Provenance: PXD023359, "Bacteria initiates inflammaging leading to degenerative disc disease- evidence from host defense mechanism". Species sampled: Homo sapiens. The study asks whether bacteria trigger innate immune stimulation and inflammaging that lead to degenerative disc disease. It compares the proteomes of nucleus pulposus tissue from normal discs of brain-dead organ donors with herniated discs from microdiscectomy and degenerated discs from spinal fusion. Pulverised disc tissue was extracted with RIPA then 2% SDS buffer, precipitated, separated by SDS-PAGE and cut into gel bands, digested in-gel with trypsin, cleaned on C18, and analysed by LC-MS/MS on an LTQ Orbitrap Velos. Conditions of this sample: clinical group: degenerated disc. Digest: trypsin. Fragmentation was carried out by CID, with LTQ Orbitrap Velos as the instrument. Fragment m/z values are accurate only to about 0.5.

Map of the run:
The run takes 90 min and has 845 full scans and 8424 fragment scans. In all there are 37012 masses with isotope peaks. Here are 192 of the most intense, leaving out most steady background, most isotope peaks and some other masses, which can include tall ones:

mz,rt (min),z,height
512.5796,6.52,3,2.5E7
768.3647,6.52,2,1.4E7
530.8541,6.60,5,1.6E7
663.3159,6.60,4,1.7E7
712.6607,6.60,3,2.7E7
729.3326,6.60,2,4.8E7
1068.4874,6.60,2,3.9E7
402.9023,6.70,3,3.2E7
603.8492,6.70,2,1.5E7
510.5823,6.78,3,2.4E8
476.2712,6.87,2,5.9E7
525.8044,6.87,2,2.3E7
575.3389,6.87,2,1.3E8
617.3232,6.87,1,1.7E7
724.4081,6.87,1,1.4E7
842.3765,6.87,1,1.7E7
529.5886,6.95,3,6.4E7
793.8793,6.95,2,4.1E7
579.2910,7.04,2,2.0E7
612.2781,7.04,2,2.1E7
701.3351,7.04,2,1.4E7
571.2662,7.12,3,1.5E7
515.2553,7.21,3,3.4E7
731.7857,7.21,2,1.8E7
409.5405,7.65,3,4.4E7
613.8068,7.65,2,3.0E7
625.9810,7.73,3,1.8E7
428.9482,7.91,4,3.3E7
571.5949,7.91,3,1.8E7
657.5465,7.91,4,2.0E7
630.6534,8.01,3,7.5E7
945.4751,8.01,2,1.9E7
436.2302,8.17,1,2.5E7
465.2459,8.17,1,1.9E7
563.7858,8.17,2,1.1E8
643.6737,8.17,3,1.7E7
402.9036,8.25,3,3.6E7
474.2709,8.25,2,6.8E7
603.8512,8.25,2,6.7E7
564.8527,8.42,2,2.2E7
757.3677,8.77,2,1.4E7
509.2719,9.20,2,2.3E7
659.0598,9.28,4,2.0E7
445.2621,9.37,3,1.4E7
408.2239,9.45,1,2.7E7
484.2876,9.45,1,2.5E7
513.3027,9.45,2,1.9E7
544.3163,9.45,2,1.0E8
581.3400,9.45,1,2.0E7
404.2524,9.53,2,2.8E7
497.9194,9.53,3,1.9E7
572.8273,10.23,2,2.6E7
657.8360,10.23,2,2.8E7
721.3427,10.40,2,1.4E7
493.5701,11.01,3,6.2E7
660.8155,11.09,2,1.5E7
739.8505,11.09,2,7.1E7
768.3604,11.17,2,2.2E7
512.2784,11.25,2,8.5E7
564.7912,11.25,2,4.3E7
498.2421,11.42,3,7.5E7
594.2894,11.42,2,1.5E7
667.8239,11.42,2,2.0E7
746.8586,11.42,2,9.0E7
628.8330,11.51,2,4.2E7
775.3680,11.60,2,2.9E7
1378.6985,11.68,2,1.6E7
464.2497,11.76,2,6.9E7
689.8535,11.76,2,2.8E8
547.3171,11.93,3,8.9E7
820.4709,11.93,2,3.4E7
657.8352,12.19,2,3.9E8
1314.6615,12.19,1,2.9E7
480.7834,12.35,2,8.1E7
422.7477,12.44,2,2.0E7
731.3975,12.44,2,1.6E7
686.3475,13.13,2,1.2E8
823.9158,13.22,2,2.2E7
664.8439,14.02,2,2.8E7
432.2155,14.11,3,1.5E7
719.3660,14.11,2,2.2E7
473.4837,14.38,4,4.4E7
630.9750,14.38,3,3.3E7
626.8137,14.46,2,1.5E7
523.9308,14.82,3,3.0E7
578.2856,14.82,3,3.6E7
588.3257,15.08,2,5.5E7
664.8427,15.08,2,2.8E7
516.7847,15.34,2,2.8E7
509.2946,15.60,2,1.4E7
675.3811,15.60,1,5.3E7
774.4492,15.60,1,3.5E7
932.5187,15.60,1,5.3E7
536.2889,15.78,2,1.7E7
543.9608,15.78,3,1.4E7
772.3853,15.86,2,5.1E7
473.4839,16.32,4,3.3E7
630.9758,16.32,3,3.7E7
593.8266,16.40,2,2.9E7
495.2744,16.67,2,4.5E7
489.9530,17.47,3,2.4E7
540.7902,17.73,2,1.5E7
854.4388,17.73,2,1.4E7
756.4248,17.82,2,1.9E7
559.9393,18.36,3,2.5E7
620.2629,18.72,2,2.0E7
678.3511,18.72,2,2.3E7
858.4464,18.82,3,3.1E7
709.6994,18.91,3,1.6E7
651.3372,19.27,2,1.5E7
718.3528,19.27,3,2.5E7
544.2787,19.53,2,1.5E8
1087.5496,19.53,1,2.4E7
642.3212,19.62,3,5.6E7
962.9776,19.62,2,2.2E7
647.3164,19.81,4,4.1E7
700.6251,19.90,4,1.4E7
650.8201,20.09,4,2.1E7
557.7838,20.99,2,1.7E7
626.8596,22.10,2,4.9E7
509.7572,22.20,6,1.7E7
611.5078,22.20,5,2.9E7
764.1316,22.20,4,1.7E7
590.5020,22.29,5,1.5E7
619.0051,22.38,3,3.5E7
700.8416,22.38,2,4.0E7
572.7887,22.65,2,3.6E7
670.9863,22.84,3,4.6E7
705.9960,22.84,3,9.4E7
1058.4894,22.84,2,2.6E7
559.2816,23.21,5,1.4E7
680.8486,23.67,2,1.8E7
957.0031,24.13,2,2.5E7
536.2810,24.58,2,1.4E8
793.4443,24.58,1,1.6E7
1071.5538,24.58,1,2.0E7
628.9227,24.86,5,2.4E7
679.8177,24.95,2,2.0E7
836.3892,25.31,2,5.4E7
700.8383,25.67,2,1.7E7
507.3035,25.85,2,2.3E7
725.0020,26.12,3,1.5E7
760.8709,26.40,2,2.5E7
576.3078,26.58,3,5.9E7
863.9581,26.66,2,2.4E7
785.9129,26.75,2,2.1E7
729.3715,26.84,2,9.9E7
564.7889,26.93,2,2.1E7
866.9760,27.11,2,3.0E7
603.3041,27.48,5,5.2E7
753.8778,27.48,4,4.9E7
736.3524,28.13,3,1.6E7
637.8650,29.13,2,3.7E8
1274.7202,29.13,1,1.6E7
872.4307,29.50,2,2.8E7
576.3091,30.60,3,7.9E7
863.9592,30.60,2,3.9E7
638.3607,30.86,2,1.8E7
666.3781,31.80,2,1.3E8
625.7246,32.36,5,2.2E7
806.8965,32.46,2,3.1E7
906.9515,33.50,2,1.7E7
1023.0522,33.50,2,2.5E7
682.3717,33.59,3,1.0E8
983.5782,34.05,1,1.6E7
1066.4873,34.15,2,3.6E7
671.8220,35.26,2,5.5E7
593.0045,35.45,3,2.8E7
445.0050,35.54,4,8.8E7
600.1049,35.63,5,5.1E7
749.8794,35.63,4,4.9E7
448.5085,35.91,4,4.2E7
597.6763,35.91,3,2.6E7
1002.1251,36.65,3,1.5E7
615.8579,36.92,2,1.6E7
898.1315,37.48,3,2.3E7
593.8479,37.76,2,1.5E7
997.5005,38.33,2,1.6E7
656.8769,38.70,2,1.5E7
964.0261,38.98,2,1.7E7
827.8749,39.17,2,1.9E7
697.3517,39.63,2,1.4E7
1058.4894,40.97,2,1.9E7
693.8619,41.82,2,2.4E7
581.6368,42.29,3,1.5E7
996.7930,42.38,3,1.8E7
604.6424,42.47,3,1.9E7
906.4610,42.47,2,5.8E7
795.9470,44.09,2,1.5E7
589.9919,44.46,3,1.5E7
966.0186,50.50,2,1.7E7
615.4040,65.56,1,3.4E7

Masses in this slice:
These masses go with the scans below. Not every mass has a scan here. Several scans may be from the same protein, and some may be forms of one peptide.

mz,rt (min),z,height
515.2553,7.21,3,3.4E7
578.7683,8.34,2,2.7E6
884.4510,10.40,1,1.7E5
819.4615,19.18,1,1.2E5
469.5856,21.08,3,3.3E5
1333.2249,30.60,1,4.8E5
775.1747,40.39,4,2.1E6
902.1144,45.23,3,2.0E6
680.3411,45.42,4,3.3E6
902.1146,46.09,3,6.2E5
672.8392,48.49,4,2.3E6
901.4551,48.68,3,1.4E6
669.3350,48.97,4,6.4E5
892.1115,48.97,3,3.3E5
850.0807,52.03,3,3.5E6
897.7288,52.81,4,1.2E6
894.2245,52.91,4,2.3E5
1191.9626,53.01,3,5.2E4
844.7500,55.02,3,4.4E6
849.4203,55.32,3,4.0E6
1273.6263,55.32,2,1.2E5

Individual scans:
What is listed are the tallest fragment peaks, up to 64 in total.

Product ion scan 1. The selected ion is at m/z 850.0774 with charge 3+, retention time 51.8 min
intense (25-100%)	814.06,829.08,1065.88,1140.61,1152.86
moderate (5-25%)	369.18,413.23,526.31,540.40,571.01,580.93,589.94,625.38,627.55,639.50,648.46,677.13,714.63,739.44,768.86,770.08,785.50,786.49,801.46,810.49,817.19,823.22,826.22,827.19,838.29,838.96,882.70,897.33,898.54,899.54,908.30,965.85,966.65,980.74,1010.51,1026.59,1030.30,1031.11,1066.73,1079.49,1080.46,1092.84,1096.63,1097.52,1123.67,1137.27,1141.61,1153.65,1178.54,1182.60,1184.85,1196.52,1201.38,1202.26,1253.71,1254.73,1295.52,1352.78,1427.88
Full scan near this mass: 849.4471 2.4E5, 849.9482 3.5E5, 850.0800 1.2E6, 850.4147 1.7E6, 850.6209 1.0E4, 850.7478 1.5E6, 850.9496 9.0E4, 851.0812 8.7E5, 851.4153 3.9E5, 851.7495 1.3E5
Candidate peptides:
1. M(+15.99)PC(+71.04)AEDYLSVVLNQLC(+57.02)VLHEK (prob. 0.75)
2. MP(+15.99)C(+71.04)AEDYLSVVLNQLC(+57.02)VLHEK (prob. 0.10)
Too few site-determining ions to place the modification firmly.
From: Albumin (ALB, P02768)
Peak labels (best match): 413.23 y3 +HEK; 526.31 y4 +L; 625.38 y5 +V; 785.50 y6 +C(+57.02); 898.54 y7 +L; 1026.59 y8 +Q; 1140.61 y9 +N; 571.01 y9++; 1253.71 y10 +L; 627.55 y10++; 1352.78 y11 +V; 677.13 y11++; 770.08 y13++ +SV; 908.30 y15++ +YL; 965.85 y16++ +D; 1030.30 y17++ +E; 1065.88 y18++ +A; 1152.86 y19++ +C(+71.04); 768.86 y19+++; 1201.38 y20++ +P; 897.33 b7; 1010.51 b8 +L; 1097.52 b9 +S; 1196.52 b10 +V; 1295.52 b11 +V; 648.46 b11++; 882.70 b15++; 1137.27 b19++; 1123.67 y9-NH3; 1079.49 b9-H2O; 1178.54 b10-H2O; 589.94 b10-H2O++; 639.50 b11-H2O++; 786.49 y6 M+1; 899.54 y7 M+1; 1080.46 b9-H2O M+1; 1141.61 y9 M+1; 1254.73 y10 M+1

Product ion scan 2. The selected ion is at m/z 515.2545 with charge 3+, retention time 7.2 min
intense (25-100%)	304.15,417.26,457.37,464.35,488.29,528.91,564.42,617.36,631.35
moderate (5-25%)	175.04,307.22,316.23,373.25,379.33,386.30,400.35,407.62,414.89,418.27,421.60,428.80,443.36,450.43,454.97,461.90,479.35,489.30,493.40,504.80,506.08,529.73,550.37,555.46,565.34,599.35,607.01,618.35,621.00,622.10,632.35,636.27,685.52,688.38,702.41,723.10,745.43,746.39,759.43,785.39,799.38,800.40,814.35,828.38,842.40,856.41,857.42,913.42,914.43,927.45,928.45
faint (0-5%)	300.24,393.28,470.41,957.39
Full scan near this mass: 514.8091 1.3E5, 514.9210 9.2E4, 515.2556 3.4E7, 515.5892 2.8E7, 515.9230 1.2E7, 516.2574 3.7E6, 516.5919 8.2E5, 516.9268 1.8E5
Candidate peptides:
1. VGGHAAE(+14.02)YGAEALER (prob. 0.80)
From: Hemoglobin subunit alpha (HBA, P01966, Bos taurus) (or a close relative), a common contaminant, if the peptide is right
Peak labels: 175.04 y1 +R; 304.15 y2 +E; 417.26 y3 +L; 488.29 y4 +A; 617.36 y5 +E; 688.38 y6 +A; 745.43 y7 +G; 373.25 y7++; 454.97 y8++ +Y; 723.10 y14++; 493.40 b6; 636.27 b7 +E(+14.02); 799.38 b8 +Y; 856.41 b9 +G; 428.80 b9++; 927.45 b10 +A; 464.35 b10++; 528.91 b11++ +E; 564.42 b12++ +A; 621.00 b13++ +L; 599.35 y5-H2O; 555.46 b12-H2O++; 685.52 b14++ or y13-H2O++; 418.27 y3 M+1; 489.30 y4 M+1; 746.39 y7 M+1; 800.40 b8 M+1; 857.42 b9 M+1; 928.45 b10 M+1

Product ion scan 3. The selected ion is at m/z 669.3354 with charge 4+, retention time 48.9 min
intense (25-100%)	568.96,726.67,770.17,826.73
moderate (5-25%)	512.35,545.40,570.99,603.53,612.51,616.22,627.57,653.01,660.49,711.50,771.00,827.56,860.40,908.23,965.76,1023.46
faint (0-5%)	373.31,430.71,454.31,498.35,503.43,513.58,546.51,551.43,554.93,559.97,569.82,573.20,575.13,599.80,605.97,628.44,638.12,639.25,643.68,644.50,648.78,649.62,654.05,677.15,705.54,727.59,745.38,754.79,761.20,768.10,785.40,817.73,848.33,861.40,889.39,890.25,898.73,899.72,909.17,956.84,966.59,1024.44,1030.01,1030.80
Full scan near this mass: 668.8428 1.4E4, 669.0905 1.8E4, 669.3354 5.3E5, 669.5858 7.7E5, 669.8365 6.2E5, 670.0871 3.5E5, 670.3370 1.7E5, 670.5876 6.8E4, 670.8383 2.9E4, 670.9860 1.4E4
Candidate peptides:
1. RMPC(+57.02)AEDYLSVVLNQLC(+57.02)VLHEK (prob. 0.99)
From: Albumin (ALB, P02768)
Peak labels: 785.40 y6; 570.99 y9++ +NQL; 627.57 y10++ +L; 677.15 y11++ +V; 726.67 y12++ +V; 770.17 y13++ +S; 826.73 y14++ +L; 908.23 y15++ +Y; 965.76 y16++ +D; 545.40 b4; 616.22 b5 +A; 745.38 b6 +E; 860.40 b7 +D; 1023.46 b8 +Y; 512.35 b8++; 568.96 b9++ +L; 612.51 b10++ +S; 768.10 b13++ +VVL; 653.01 b11-H2O++; 546.51 b4 M+1; 861.40 b7 M+1; 1024.44 b8 M+1

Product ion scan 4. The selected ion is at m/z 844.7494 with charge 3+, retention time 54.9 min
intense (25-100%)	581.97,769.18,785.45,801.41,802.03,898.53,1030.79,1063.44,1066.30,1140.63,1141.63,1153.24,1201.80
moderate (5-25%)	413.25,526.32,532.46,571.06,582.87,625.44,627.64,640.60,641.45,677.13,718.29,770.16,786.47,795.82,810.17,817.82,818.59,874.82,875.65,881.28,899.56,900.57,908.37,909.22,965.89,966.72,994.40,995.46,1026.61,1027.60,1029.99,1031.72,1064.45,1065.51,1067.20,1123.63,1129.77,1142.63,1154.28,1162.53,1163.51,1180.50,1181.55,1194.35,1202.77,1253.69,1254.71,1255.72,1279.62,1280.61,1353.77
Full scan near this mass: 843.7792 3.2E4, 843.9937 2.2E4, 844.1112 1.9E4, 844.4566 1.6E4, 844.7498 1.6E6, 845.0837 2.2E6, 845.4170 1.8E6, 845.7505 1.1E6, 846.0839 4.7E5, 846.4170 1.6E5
Compared with scan 3, this peptide measures about 142.09 Da lighter. The peaks in common include that scan's y6, y9++, y10++, y11++, y15++ and y16++. Moved by the same mass: scan 3's b7 to 718.29 (b6 here), b8 to 881.28 (b7 here).
Candidate peptides:
1. MPC(+71.04)AEDYLSVVLNQLC(+57.02)VLHEK (prob. 0.70)
From: Albumin (ALB, P02768), if the peptide is right
Peak labels: 413.25 y3 +HEK; 526.32 y4 +L; 625.44 y5 +V; 785.45 y6 +C(+57.02); 898.53 y7 +L; 1026.61 y8 +Q; 1140.63 y9 +N; 571.06 y9++; 1253.69 y10 +L; 627.64 y10++; 677.13 y11++ +V; 908.37 y15++; 965.89 y16++ +D; 1029.99 y17++ +E; 801.41 y20+++ +PC(+71.04)A; 718.29 b6; 881.28 b7 +Y; 994.40 b8 +L; 1180.50 b10 +SV; 1279.62 b11 +V; 640.60 b11++; 874.82 b15++; 1123.63 y9-NH3; 1063.44 b9-H2O; 1162.53 b10-H2O; 581.97 b10-H2O++; 786.47 y6 M+1; 1027.60 y8 M+1; 1064.45 b9-H2O M+1; 1141.63 y9 M+1; 1181.55 b10 M+1

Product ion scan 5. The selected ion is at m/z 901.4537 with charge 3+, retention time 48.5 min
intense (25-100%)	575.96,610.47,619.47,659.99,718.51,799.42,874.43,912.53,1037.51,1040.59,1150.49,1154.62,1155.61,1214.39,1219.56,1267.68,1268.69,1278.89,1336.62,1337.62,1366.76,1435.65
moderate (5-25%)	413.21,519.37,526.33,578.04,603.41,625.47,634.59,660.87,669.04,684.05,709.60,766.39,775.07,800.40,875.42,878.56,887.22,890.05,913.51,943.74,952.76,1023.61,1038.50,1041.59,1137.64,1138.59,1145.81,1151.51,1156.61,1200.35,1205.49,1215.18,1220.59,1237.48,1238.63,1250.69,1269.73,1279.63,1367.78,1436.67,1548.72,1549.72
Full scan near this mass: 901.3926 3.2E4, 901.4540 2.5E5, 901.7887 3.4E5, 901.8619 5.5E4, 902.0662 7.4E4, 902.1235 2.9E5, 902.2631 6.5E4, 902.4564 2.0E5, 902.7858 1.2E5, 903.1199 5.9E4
Candidate peptides: no reliable match

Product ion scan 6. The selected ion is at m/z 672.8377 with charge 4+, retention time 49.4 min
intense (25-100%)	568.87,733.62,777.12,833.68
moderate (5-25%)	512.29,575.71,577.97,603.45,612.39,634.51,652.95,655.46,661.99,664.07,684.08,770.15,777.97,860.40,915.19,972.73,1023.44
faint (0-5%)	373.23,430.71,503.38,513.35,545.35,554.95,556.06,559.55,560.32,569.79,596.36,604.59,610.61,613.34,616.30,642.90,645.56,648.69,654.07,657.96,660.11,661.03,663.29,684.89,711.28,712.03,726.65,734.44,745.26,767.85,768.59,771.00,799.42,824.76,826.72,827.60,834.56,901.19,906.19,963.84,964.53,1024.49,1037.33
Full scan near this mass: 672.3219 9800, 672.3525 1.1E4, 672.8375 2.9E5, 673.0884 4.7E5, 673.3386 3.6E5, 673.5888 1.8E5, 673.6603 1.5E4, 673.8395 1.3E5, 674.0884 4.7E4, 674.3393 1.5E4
Relative to scan 3, the neutral mass is about 14.01 Da heavier. The peaks in common include scan 3's b4, b5, b6, b7, b9++ and b10++. Moved by the same mass, divided by the ion's charge: scan 3's y6 to 799.42, y9++ to 577.97, y10++ to 634.51, y11++ to 684.08, y12++ to 733.62.
Candidate peptides:
1. RMPC(+57.02)AEDYLSVVLNQLC(+71.04)VLHEK (prob. 0.70)
From: Albumin (ALB, P02768), if the peptide is right
Peak labels: 799.42 y6; 577.97 y9++ +NQL; 634.51 y10++ +L; 684.08 y11++ +V; 733.62 y12++ +V; 777.12 y13++ +S; 833.68 y14++ +L; 915.19 y15++ +Y; 972.73 y16++ +D; 545.35 b4; 616.30 b5 +A; 745.26 b6 +E; 860.40 b7 +D; 568.87 b9++ +YL; 612.39 b10++ +S; 652.95 b11-H2O++

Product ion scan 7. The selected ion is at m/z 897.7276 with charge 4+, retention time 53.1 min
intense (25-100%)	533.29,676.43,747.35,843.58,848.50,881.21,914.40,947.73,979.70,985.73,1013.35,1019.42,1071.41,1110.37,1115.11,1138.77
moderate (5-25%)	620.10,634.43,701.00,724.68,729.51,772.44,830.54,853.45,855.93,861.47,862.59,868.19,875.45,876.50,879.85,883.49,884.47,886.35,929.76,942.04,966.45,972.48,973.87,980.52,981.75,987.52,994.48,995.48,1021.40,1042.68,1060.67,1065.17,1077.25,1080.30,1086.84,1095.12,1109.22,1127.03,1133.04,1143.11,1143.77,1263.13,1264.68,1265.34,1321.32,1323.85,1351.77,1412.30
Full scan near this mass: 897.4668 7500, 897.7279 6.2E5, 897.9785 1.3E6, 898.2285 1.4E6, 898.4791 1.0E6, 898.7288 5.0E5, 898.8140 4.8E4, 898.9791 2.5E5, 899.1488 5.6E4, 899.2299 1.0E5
Candidate peptides: no peptide assigned

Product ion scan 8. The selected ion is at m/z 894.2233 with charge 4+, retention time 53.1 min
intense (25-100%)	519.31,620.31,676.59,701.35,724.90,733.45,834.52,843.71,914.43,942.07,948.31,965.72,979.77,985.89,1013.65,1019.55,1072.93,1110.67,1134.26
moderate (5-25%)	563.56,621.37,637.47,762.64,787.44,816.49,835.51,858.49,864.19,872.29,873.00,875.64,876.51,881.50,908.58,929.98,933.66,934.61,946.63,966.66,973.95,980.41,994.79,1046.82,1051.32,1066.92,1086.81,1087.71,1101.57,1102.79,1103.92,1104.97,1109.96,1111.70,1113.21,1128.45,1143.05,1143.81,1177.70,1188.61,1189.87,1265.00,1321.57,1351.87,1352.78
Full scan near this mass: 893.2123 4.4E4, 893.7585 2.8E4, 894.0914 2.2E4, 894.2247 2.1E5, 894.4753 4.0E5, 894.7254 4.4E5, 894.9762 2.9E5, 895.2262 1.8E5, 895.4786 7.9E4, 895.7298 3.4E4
Candidate peptides:
1. SGNTFRPEVHLLPPPSEELALNELVTLTC(+57.02)LAR (prob. 0.99)
From: Immunoglobulin heavy constant alpha 1 (IGHA1, P01876) (or a close relative)
Peak labels: 519.31 y4; 620.31 y5 +T; 733.45 y6 +L; 834.52 y7 +T; 933.66 y8 +V; 858.49 y15++; 563.56 b10++; 1351.87 b12 +LL; 676.59 b12++; 929.98 b17++; 994.79 b18++ +E; 1051.32 b19++ +L; 1086.81 b20++ +A; 1143.05 b21++ +L; 1265.00 b23++ +NE; 843.71 b23+++; 1321.57 b24++ +L; 948.31 b26+++ +VT; 1019.55 b28+++ +LT; 1110.67 b30+++ +C(+57.02)L; 816.49 y7-H2O; 724.90 b13++ or b20+++; 1134.26 b31+++ or b21-H2O++; 621.37 y5 M+1; 835.51 y7 M+1; 934.61 y8 M+1; 1352.78 b12 M+1

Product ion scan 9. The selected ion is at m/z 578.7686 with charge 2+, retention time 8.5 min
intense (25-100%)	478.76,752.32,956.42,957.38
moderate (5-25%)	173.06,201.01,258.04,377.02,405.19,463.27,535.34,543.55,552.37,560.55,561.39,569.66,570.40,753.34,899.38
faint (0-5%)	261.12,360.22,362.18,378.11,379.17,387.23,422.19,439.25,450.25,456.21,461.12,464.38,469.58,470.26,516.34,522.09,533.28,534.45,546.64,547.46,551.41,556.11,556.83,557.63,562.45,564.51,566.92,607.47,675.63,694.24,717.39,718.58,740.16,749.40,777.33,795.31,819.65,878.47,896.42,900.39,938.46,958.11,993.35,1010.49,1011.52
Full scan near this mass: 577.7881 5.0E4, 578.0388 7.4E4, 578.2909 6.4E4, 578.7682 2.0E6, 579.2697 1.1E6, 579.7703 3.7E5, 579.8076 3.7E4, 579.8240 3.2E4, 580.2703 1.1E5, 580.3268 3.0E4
Candidate peptides: unassigned

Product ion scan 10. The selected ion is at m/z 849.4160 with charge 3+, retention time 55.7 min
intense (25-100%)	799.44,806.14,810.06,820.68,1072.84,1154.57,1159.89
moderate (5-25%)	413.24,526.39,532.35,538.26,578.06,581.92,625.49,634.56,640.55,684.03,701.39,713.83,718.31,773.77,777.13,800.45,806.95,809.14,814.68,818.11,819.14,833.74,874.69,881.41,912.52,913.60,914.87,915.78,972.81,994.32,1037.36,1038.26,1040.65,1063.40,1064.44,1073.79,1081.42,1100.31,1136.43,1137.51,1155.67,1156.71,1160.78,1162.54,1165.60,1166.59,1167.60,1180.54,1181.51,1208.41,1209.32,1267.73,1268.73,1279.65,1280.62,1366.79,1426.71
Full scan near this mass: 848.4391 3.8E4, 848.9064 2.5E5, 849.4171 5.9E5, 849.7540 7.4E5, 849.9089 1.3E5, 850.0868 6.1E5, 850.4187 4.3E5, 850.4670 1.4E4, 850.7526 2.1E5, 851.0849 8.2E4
Candidate peptides: no peptide assigned

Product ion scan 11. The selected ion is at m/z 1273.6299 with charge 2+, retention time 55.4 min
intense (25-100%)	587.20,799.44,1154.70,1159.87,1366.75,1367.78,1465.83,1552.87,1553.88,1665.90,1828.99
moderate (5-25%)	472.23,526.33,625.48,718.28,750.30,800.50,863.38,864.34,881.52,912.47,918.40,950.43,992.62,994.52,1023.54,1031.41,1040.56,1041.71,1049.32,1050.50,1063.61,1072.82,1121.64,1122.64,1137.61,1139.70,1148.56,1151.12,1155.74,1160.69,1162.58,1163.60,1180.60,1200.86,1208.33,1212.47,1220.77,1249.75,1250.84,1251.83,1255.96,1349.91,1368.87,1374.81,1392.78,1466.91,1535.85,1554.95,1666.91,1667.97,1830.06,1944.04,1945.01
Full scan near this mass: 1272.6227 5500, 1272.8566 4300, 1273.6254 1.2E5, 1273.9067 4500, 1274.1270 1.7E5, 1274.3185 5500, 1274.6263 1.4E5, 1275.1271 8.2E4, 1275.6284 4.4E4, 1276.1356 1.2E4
Candidate peptides:
1. MPC(+57.02)AE(+14.02)DYLSVVLNQLC(+57.02)VLHE(+14.02)K (prob. 0.80)
2. MPC(+57.02)AED(+14.02)YLSVVLNQLC(+57.02)VLHE(+14.02)K (prob. 0.05)
Too few site-determining ions to place the modification firmly.
From: Albumin (ALB, P02768)
Peak labels (best match): 799.44 y6; 912.47 y7 +L; 1040.56 y8 +Q; 1154.70 y9 +N; 1366.75 y11 +VL; 1465.83 y12 +V; 1552.87 y13 +S; 1665.90 y14 +L; 1828.99 y15 +Y; 1944.04 y16 +D; 1159.87 y19++ +C(+57.02)AE(+14.02); 1208.33 y20++ +P; 718.28 b6; 881.52 b7 +Y; 994.52 b8 +L; 1180.60 b10 +SV; 1392.78 b12 +VL; 1023.54 y8-NH3; 1137.61 y9-NH3; 1249.75 y10-H2O; 625.48 y10-H2O++; 1535.85 y13-NH3; 863.38 b7-H2O; 1162.58 b10-H2O; 1374.81 b12-H2O; 800.50 y6 M+1; 1041.71 y8 M+1; 1155.74 y9 M+1; 1163.60 b10-H2O M+1; 1367.78 y11 M+1; 1466.91 y12 M+1; 1553.88 y13 M+1; 1666.91 y14 M+1; 1830.06 y15 M+1; 1945.01 y16 M+1

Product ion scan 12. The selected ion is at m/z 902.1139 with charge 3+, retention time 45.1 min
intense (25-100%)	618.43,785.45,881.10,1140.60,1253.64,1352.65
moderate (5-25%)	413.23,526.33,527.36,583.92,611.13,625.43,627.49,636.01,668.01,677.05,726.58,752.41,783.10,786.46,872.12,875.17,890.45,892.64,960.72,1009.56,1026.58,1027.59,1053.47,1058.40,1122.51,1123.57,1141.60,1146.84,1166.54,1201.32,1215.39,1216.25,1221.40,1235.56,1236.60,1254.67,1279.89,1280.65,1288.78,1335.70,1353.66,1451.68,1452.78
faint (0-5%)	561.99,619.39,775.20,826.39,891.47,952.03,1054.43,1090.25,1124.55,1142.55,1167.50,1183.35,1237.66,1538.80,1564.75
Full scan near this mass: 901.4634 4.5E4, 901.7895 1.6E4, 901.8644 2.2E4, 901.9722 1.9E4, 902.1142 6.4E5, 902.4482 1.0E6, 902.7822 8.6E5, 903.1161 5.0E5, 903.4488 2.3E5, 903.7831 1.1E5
Relative to scan 3, this peptide measures about 30.01 Da heavier. The peaks in common include scan 3's y6 and y14++. Shifted by that mass, divided by the ion's charge: scan 3's b7 to 890.45, b8 to 1053.47, b8++ to 527.36, b9++ to 583.92, b13++ to 783.10.
Candidate peptides:
1. RM(+15.99)PC(+57.02)AE(+14.02)DYLSVVLNQLC(+57.02)VLHEK (prob. 0.60)
2. R(+14.02)M(+15.99)PC(+57.02)AEDYLSVVLNQLC(+57.02)VLHEK (prob. 0.15)
3. RM(+15.99)PC(+57.02)AED(+14.02)YLSVVLNQLC(+57.02)VLHEK (prob. 0.05)
Too few site-determining ions to place the modification firmly.
From: Albumin (ALB, P02768)
Peak labels (best match): 413.23 y3 +HEK; 526.33 y4 +L; 625.43 y5 +V; 785.45 y6 +C(+57.02); 1026.58 y8 +QL; 1140.60 y9 +N; 1538.80 y13; 826.39 y14++ +L; 1201.32 y20++; 890.45 b7; 1053.47 b8 +Y; 527.36 b8++; 1166.54 b9 +L; 583.92 b9++; 1352.65 b11 +SV; 1451.68 b12 +V; 1564.75 b13 +L; 783.10 b13++; 960.72 b16++ +NQL; 1090.25 b18++ +C(+57.02)V; 1146.84 b19++ +L; 1215.39 b20++ +H; 1279.89 b21++ +E; 1009.56 y8-NH3; 1122.51 y9-H2O; 1123.57 y9-NH3; 1235.56 b10-H2O; 627.49 b10++ or y10++; 668.01 b11-H2O++ or y11-H2O++; 677.05 y11++ or b11++; 726.58 y12++ or b12++; 1236.60 b10-NH3 or y10-NH3; 1253.64 y10 or b10; 786.46 y6 M+1; 891.47 b7 M+1; 1027.59 y8 M+1; 1054.43 b8 M+1; 1124.55 y9-NH3 M+1; 1141.60 y9 M+1; 1167.50 b9 M+1; 1353.66 b11 M+1; 1452.78 b12 M+1

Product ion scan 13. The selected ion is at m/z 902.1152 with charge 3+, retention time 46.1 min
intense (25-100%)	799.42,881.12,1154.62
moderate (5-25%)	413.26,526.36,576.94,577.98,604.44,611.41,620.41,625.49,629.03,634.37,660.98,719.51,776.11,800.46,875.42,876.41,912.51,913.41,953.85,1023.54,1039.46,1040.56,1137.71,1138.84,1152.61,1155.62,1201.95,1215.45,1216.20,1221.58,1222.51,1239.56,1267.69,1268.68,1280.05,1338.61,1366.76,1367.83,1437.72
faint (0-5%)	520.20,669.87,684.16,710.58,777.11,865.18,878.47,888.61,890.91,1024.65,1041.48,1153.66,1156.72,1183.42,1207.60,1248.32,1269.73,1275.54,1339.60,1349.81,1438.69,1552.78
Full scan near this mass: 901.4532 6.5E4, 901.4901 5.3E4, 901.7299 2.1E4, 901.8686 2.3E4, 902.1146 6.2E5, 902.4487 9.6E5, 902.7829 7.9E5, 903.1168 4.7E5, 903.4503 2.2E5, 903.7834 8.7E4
Candidate peptides:
1. RM(+15.99)PC(+57.02)AEDYLSVVLNQLC(+71.04)VLHEK (prob. 0.70)
2. RMP(+15.99)C(+57.02)AEDYLSVVLNQLC(+71.04)VLHEK (prob. 0.05)
Too few site-determining ions to place the modification firmly.
From: Albumin (ALB, P02768), if the peptide is right
Peak labels (best match): 413.26 y3 +HEK; 526.36 y4 +L; 625.49 y5 +V; 799.42 y6 +C(+71.04); 912.51 y7 +L; 1040.56 y8 +Q; 1154.62 y9 +N; 1267.69 y10 +L; 634.37 y10++; 1366.76 y11 +V; 684.16 y11++; 1552.78 y13 +SV; 1039.46 b8; 520.20 b8++; 576.94 b9++ +L; 1239.56 b10 +S; 620.41 b10++; 1338.61 b11 +V; 669.87 b11++; 1437.72 b12 +V; 719.51 b12++; 776.11 b13++ +L; 1215.45 b20++; 1280.05 b21++ +E; 1023.54 y8-NH3; 1221.58 b10-H2O; 660.98 b11-H2O++; 1137.71 b19-H2O++; 800.46 y6 M+1; 913.41 y7 M+1; 1024.65 y8-NH3 M+1; 1041.48 y8 M+1; 1155.62 y9 M+1; 1268.68 y10 M+1; 1339.60 b11 M+1; 1367.83 y11 M+1; 1438.69 b12 M+1

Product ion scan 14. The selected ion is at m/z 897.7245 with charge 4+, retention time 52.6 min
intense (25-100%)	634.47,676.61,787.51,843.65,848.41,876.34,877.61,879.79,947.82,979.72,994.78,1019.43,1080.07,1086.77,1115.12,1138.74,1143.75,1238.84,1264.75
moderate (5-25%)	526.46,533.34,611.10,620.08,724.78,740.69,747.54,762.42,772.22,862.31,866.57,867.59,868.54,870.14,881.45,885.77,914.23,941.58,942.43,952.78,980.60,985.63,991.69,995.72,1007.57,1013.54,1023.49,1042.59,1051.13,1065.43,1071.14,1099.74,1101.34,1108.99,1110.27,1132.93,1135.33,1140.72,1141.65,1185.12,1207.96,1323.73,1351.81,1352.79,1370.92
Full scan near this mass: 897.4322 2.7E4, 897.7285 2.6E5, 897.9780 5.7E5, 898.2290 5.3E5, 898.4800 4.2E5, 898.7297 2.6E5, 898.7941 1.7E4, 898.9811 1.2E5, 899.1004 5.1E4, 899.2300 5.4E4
Candidate peptides: no confident match

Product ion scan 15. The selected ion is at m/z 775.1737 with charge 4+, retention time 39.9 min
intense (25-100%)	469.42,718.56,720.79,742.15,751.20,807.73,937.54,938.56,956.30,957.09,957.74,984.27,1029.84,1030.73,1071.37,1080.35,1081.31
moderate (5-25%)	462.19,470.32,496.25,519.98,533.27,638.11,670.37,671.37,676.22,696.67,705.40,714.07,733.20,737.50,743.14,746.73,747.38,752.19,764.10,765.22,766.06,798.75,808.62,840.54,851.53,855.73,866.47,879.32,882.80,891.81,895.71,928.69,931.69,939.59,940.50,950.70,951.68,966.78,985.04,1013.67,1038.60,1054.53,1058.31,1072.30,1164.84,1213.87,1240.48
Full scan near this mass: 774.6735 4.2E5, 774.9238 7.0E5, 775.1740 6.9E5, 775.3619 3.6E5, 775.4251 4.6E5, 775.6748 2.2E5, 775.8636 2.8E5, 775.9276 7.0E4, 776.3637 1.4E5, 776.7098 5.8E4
Candidate peptides:
1. KLLSHSLLVTLASHLPSDFTPAVHASLDK (prob. 0.90)
From: Hemoglobin subunit alpha (HBA, P01966, Bos taurus) (or a close relative), a common contaminant
Peak labels: 462.19 y4; 533.27 y5 +A; 670.37 y6 +H; 840.54 y8 +AV; 937.54 y9 +P; 469.42 y9++; 1038.60 y10 +T; 519.98 y10++; 1054.53 y20++; 751.20 b14++; 807.73 b15++ +L; 742.15 b14-H2O++; 671.37 y6 M+1; 938.56 y9 M+1

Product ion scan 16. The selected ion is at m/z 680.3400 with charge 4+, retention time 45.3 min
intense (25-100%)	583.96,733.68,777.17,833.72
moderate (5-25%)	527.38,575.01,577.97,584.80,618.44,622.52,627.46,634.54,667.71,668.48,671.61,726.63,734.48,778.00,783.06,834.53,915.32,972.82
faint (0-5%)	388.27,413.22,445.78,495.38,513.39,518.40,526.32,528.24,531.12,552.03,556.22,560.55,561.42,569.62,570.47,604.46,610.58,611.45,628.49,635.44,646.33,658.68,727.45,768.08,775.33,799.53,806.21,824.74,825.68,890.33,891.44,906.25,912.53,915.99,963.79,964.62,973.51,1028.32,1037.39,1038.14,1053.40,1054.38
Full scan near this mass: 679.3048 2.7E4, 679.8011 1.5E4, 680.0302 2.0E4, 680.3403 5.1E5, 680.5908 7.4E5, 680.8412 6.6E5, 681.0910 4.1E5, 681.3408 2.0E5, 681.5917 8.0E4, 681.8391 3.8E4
Candidate peptides: none found

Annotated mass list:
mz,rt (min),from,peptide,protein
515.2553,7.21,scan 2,VGGHAAE(+14.02)YGAEALER (uncertain),"HBA of Bos taurus (or a close relative), a contaminant, if the peptide is right"
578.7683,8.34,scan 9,unknown,-
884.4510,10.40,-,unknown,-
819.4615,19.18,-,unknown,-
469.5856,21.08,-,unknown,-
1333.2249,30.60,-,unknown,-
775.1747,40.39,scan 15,KLLSHSLLVTLASHLPSDFTPAVHASLDK,"HBA of Bos taurus (or a close relative), a contaminant"
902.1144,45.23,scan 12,RM(+15.99)PC(+57.02)AE(+14.02)DYLSVVLNQLC(+57.02)VLHEK (site uncertain),ALB
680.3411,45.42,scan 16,unknown,-
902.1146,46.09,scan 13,RM(+15.99)PC(+57.02)AEDYLSVVLNQLC(+71.04)VLHEK (uncertain),"ALB, if the peptide is right"
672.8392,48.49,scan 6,RMPC(+57.02)AEDYLSVVLNQLC(+71.04)VLHEK (uncertain),"ALB, if the peptide is right"
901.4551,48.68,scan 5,unknown,-
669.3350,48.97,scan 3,RMPC(+57.02)AEDYLSVVLNQLC(+57.02)VLHEK,ALB
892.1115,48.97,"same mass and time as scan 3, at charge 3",RMPC(+57.02)AEDYLSVVLNQLC(+57.02)VLHEK,ALB
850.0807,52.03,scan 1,M(+15.99)PC(+71.04)AEDYLSVVLNQLC(+57.02)VLHEK (site uncertain),ALB
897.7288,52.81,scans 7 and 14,unknown,-
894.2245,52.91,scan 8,SGNTFRPEVHLLPPPSEELALNELVTLTC(+57.02)LAR,IGHA1 (or a close relative)
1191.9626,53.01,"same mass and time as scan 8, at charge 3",SGNTFRPEVHLLPPPSEELALNELVTLTC(+57.02)LAR,IGHA1 (or a close relative)
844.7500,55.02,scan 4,MPC(+71.04)AEDYLSVVLNQLC(+57.02)VLHEK (uncertain),"ALB, if the peptide is right"
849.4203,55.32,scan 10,unknown,-
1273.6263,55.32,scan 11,MPC(+57.02)AE(+14.02)DYLSVVLNQLC(+57.02)VLHE(+14.02)K (site uncertain),ALB

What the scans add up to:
- Scans 1, 3, 11 and 12: 2 peptides of Albumin (ALB, P02768). These scans cover residues 469-490 of its 609 residues. Scans 4, 6 and 13 may belong here too.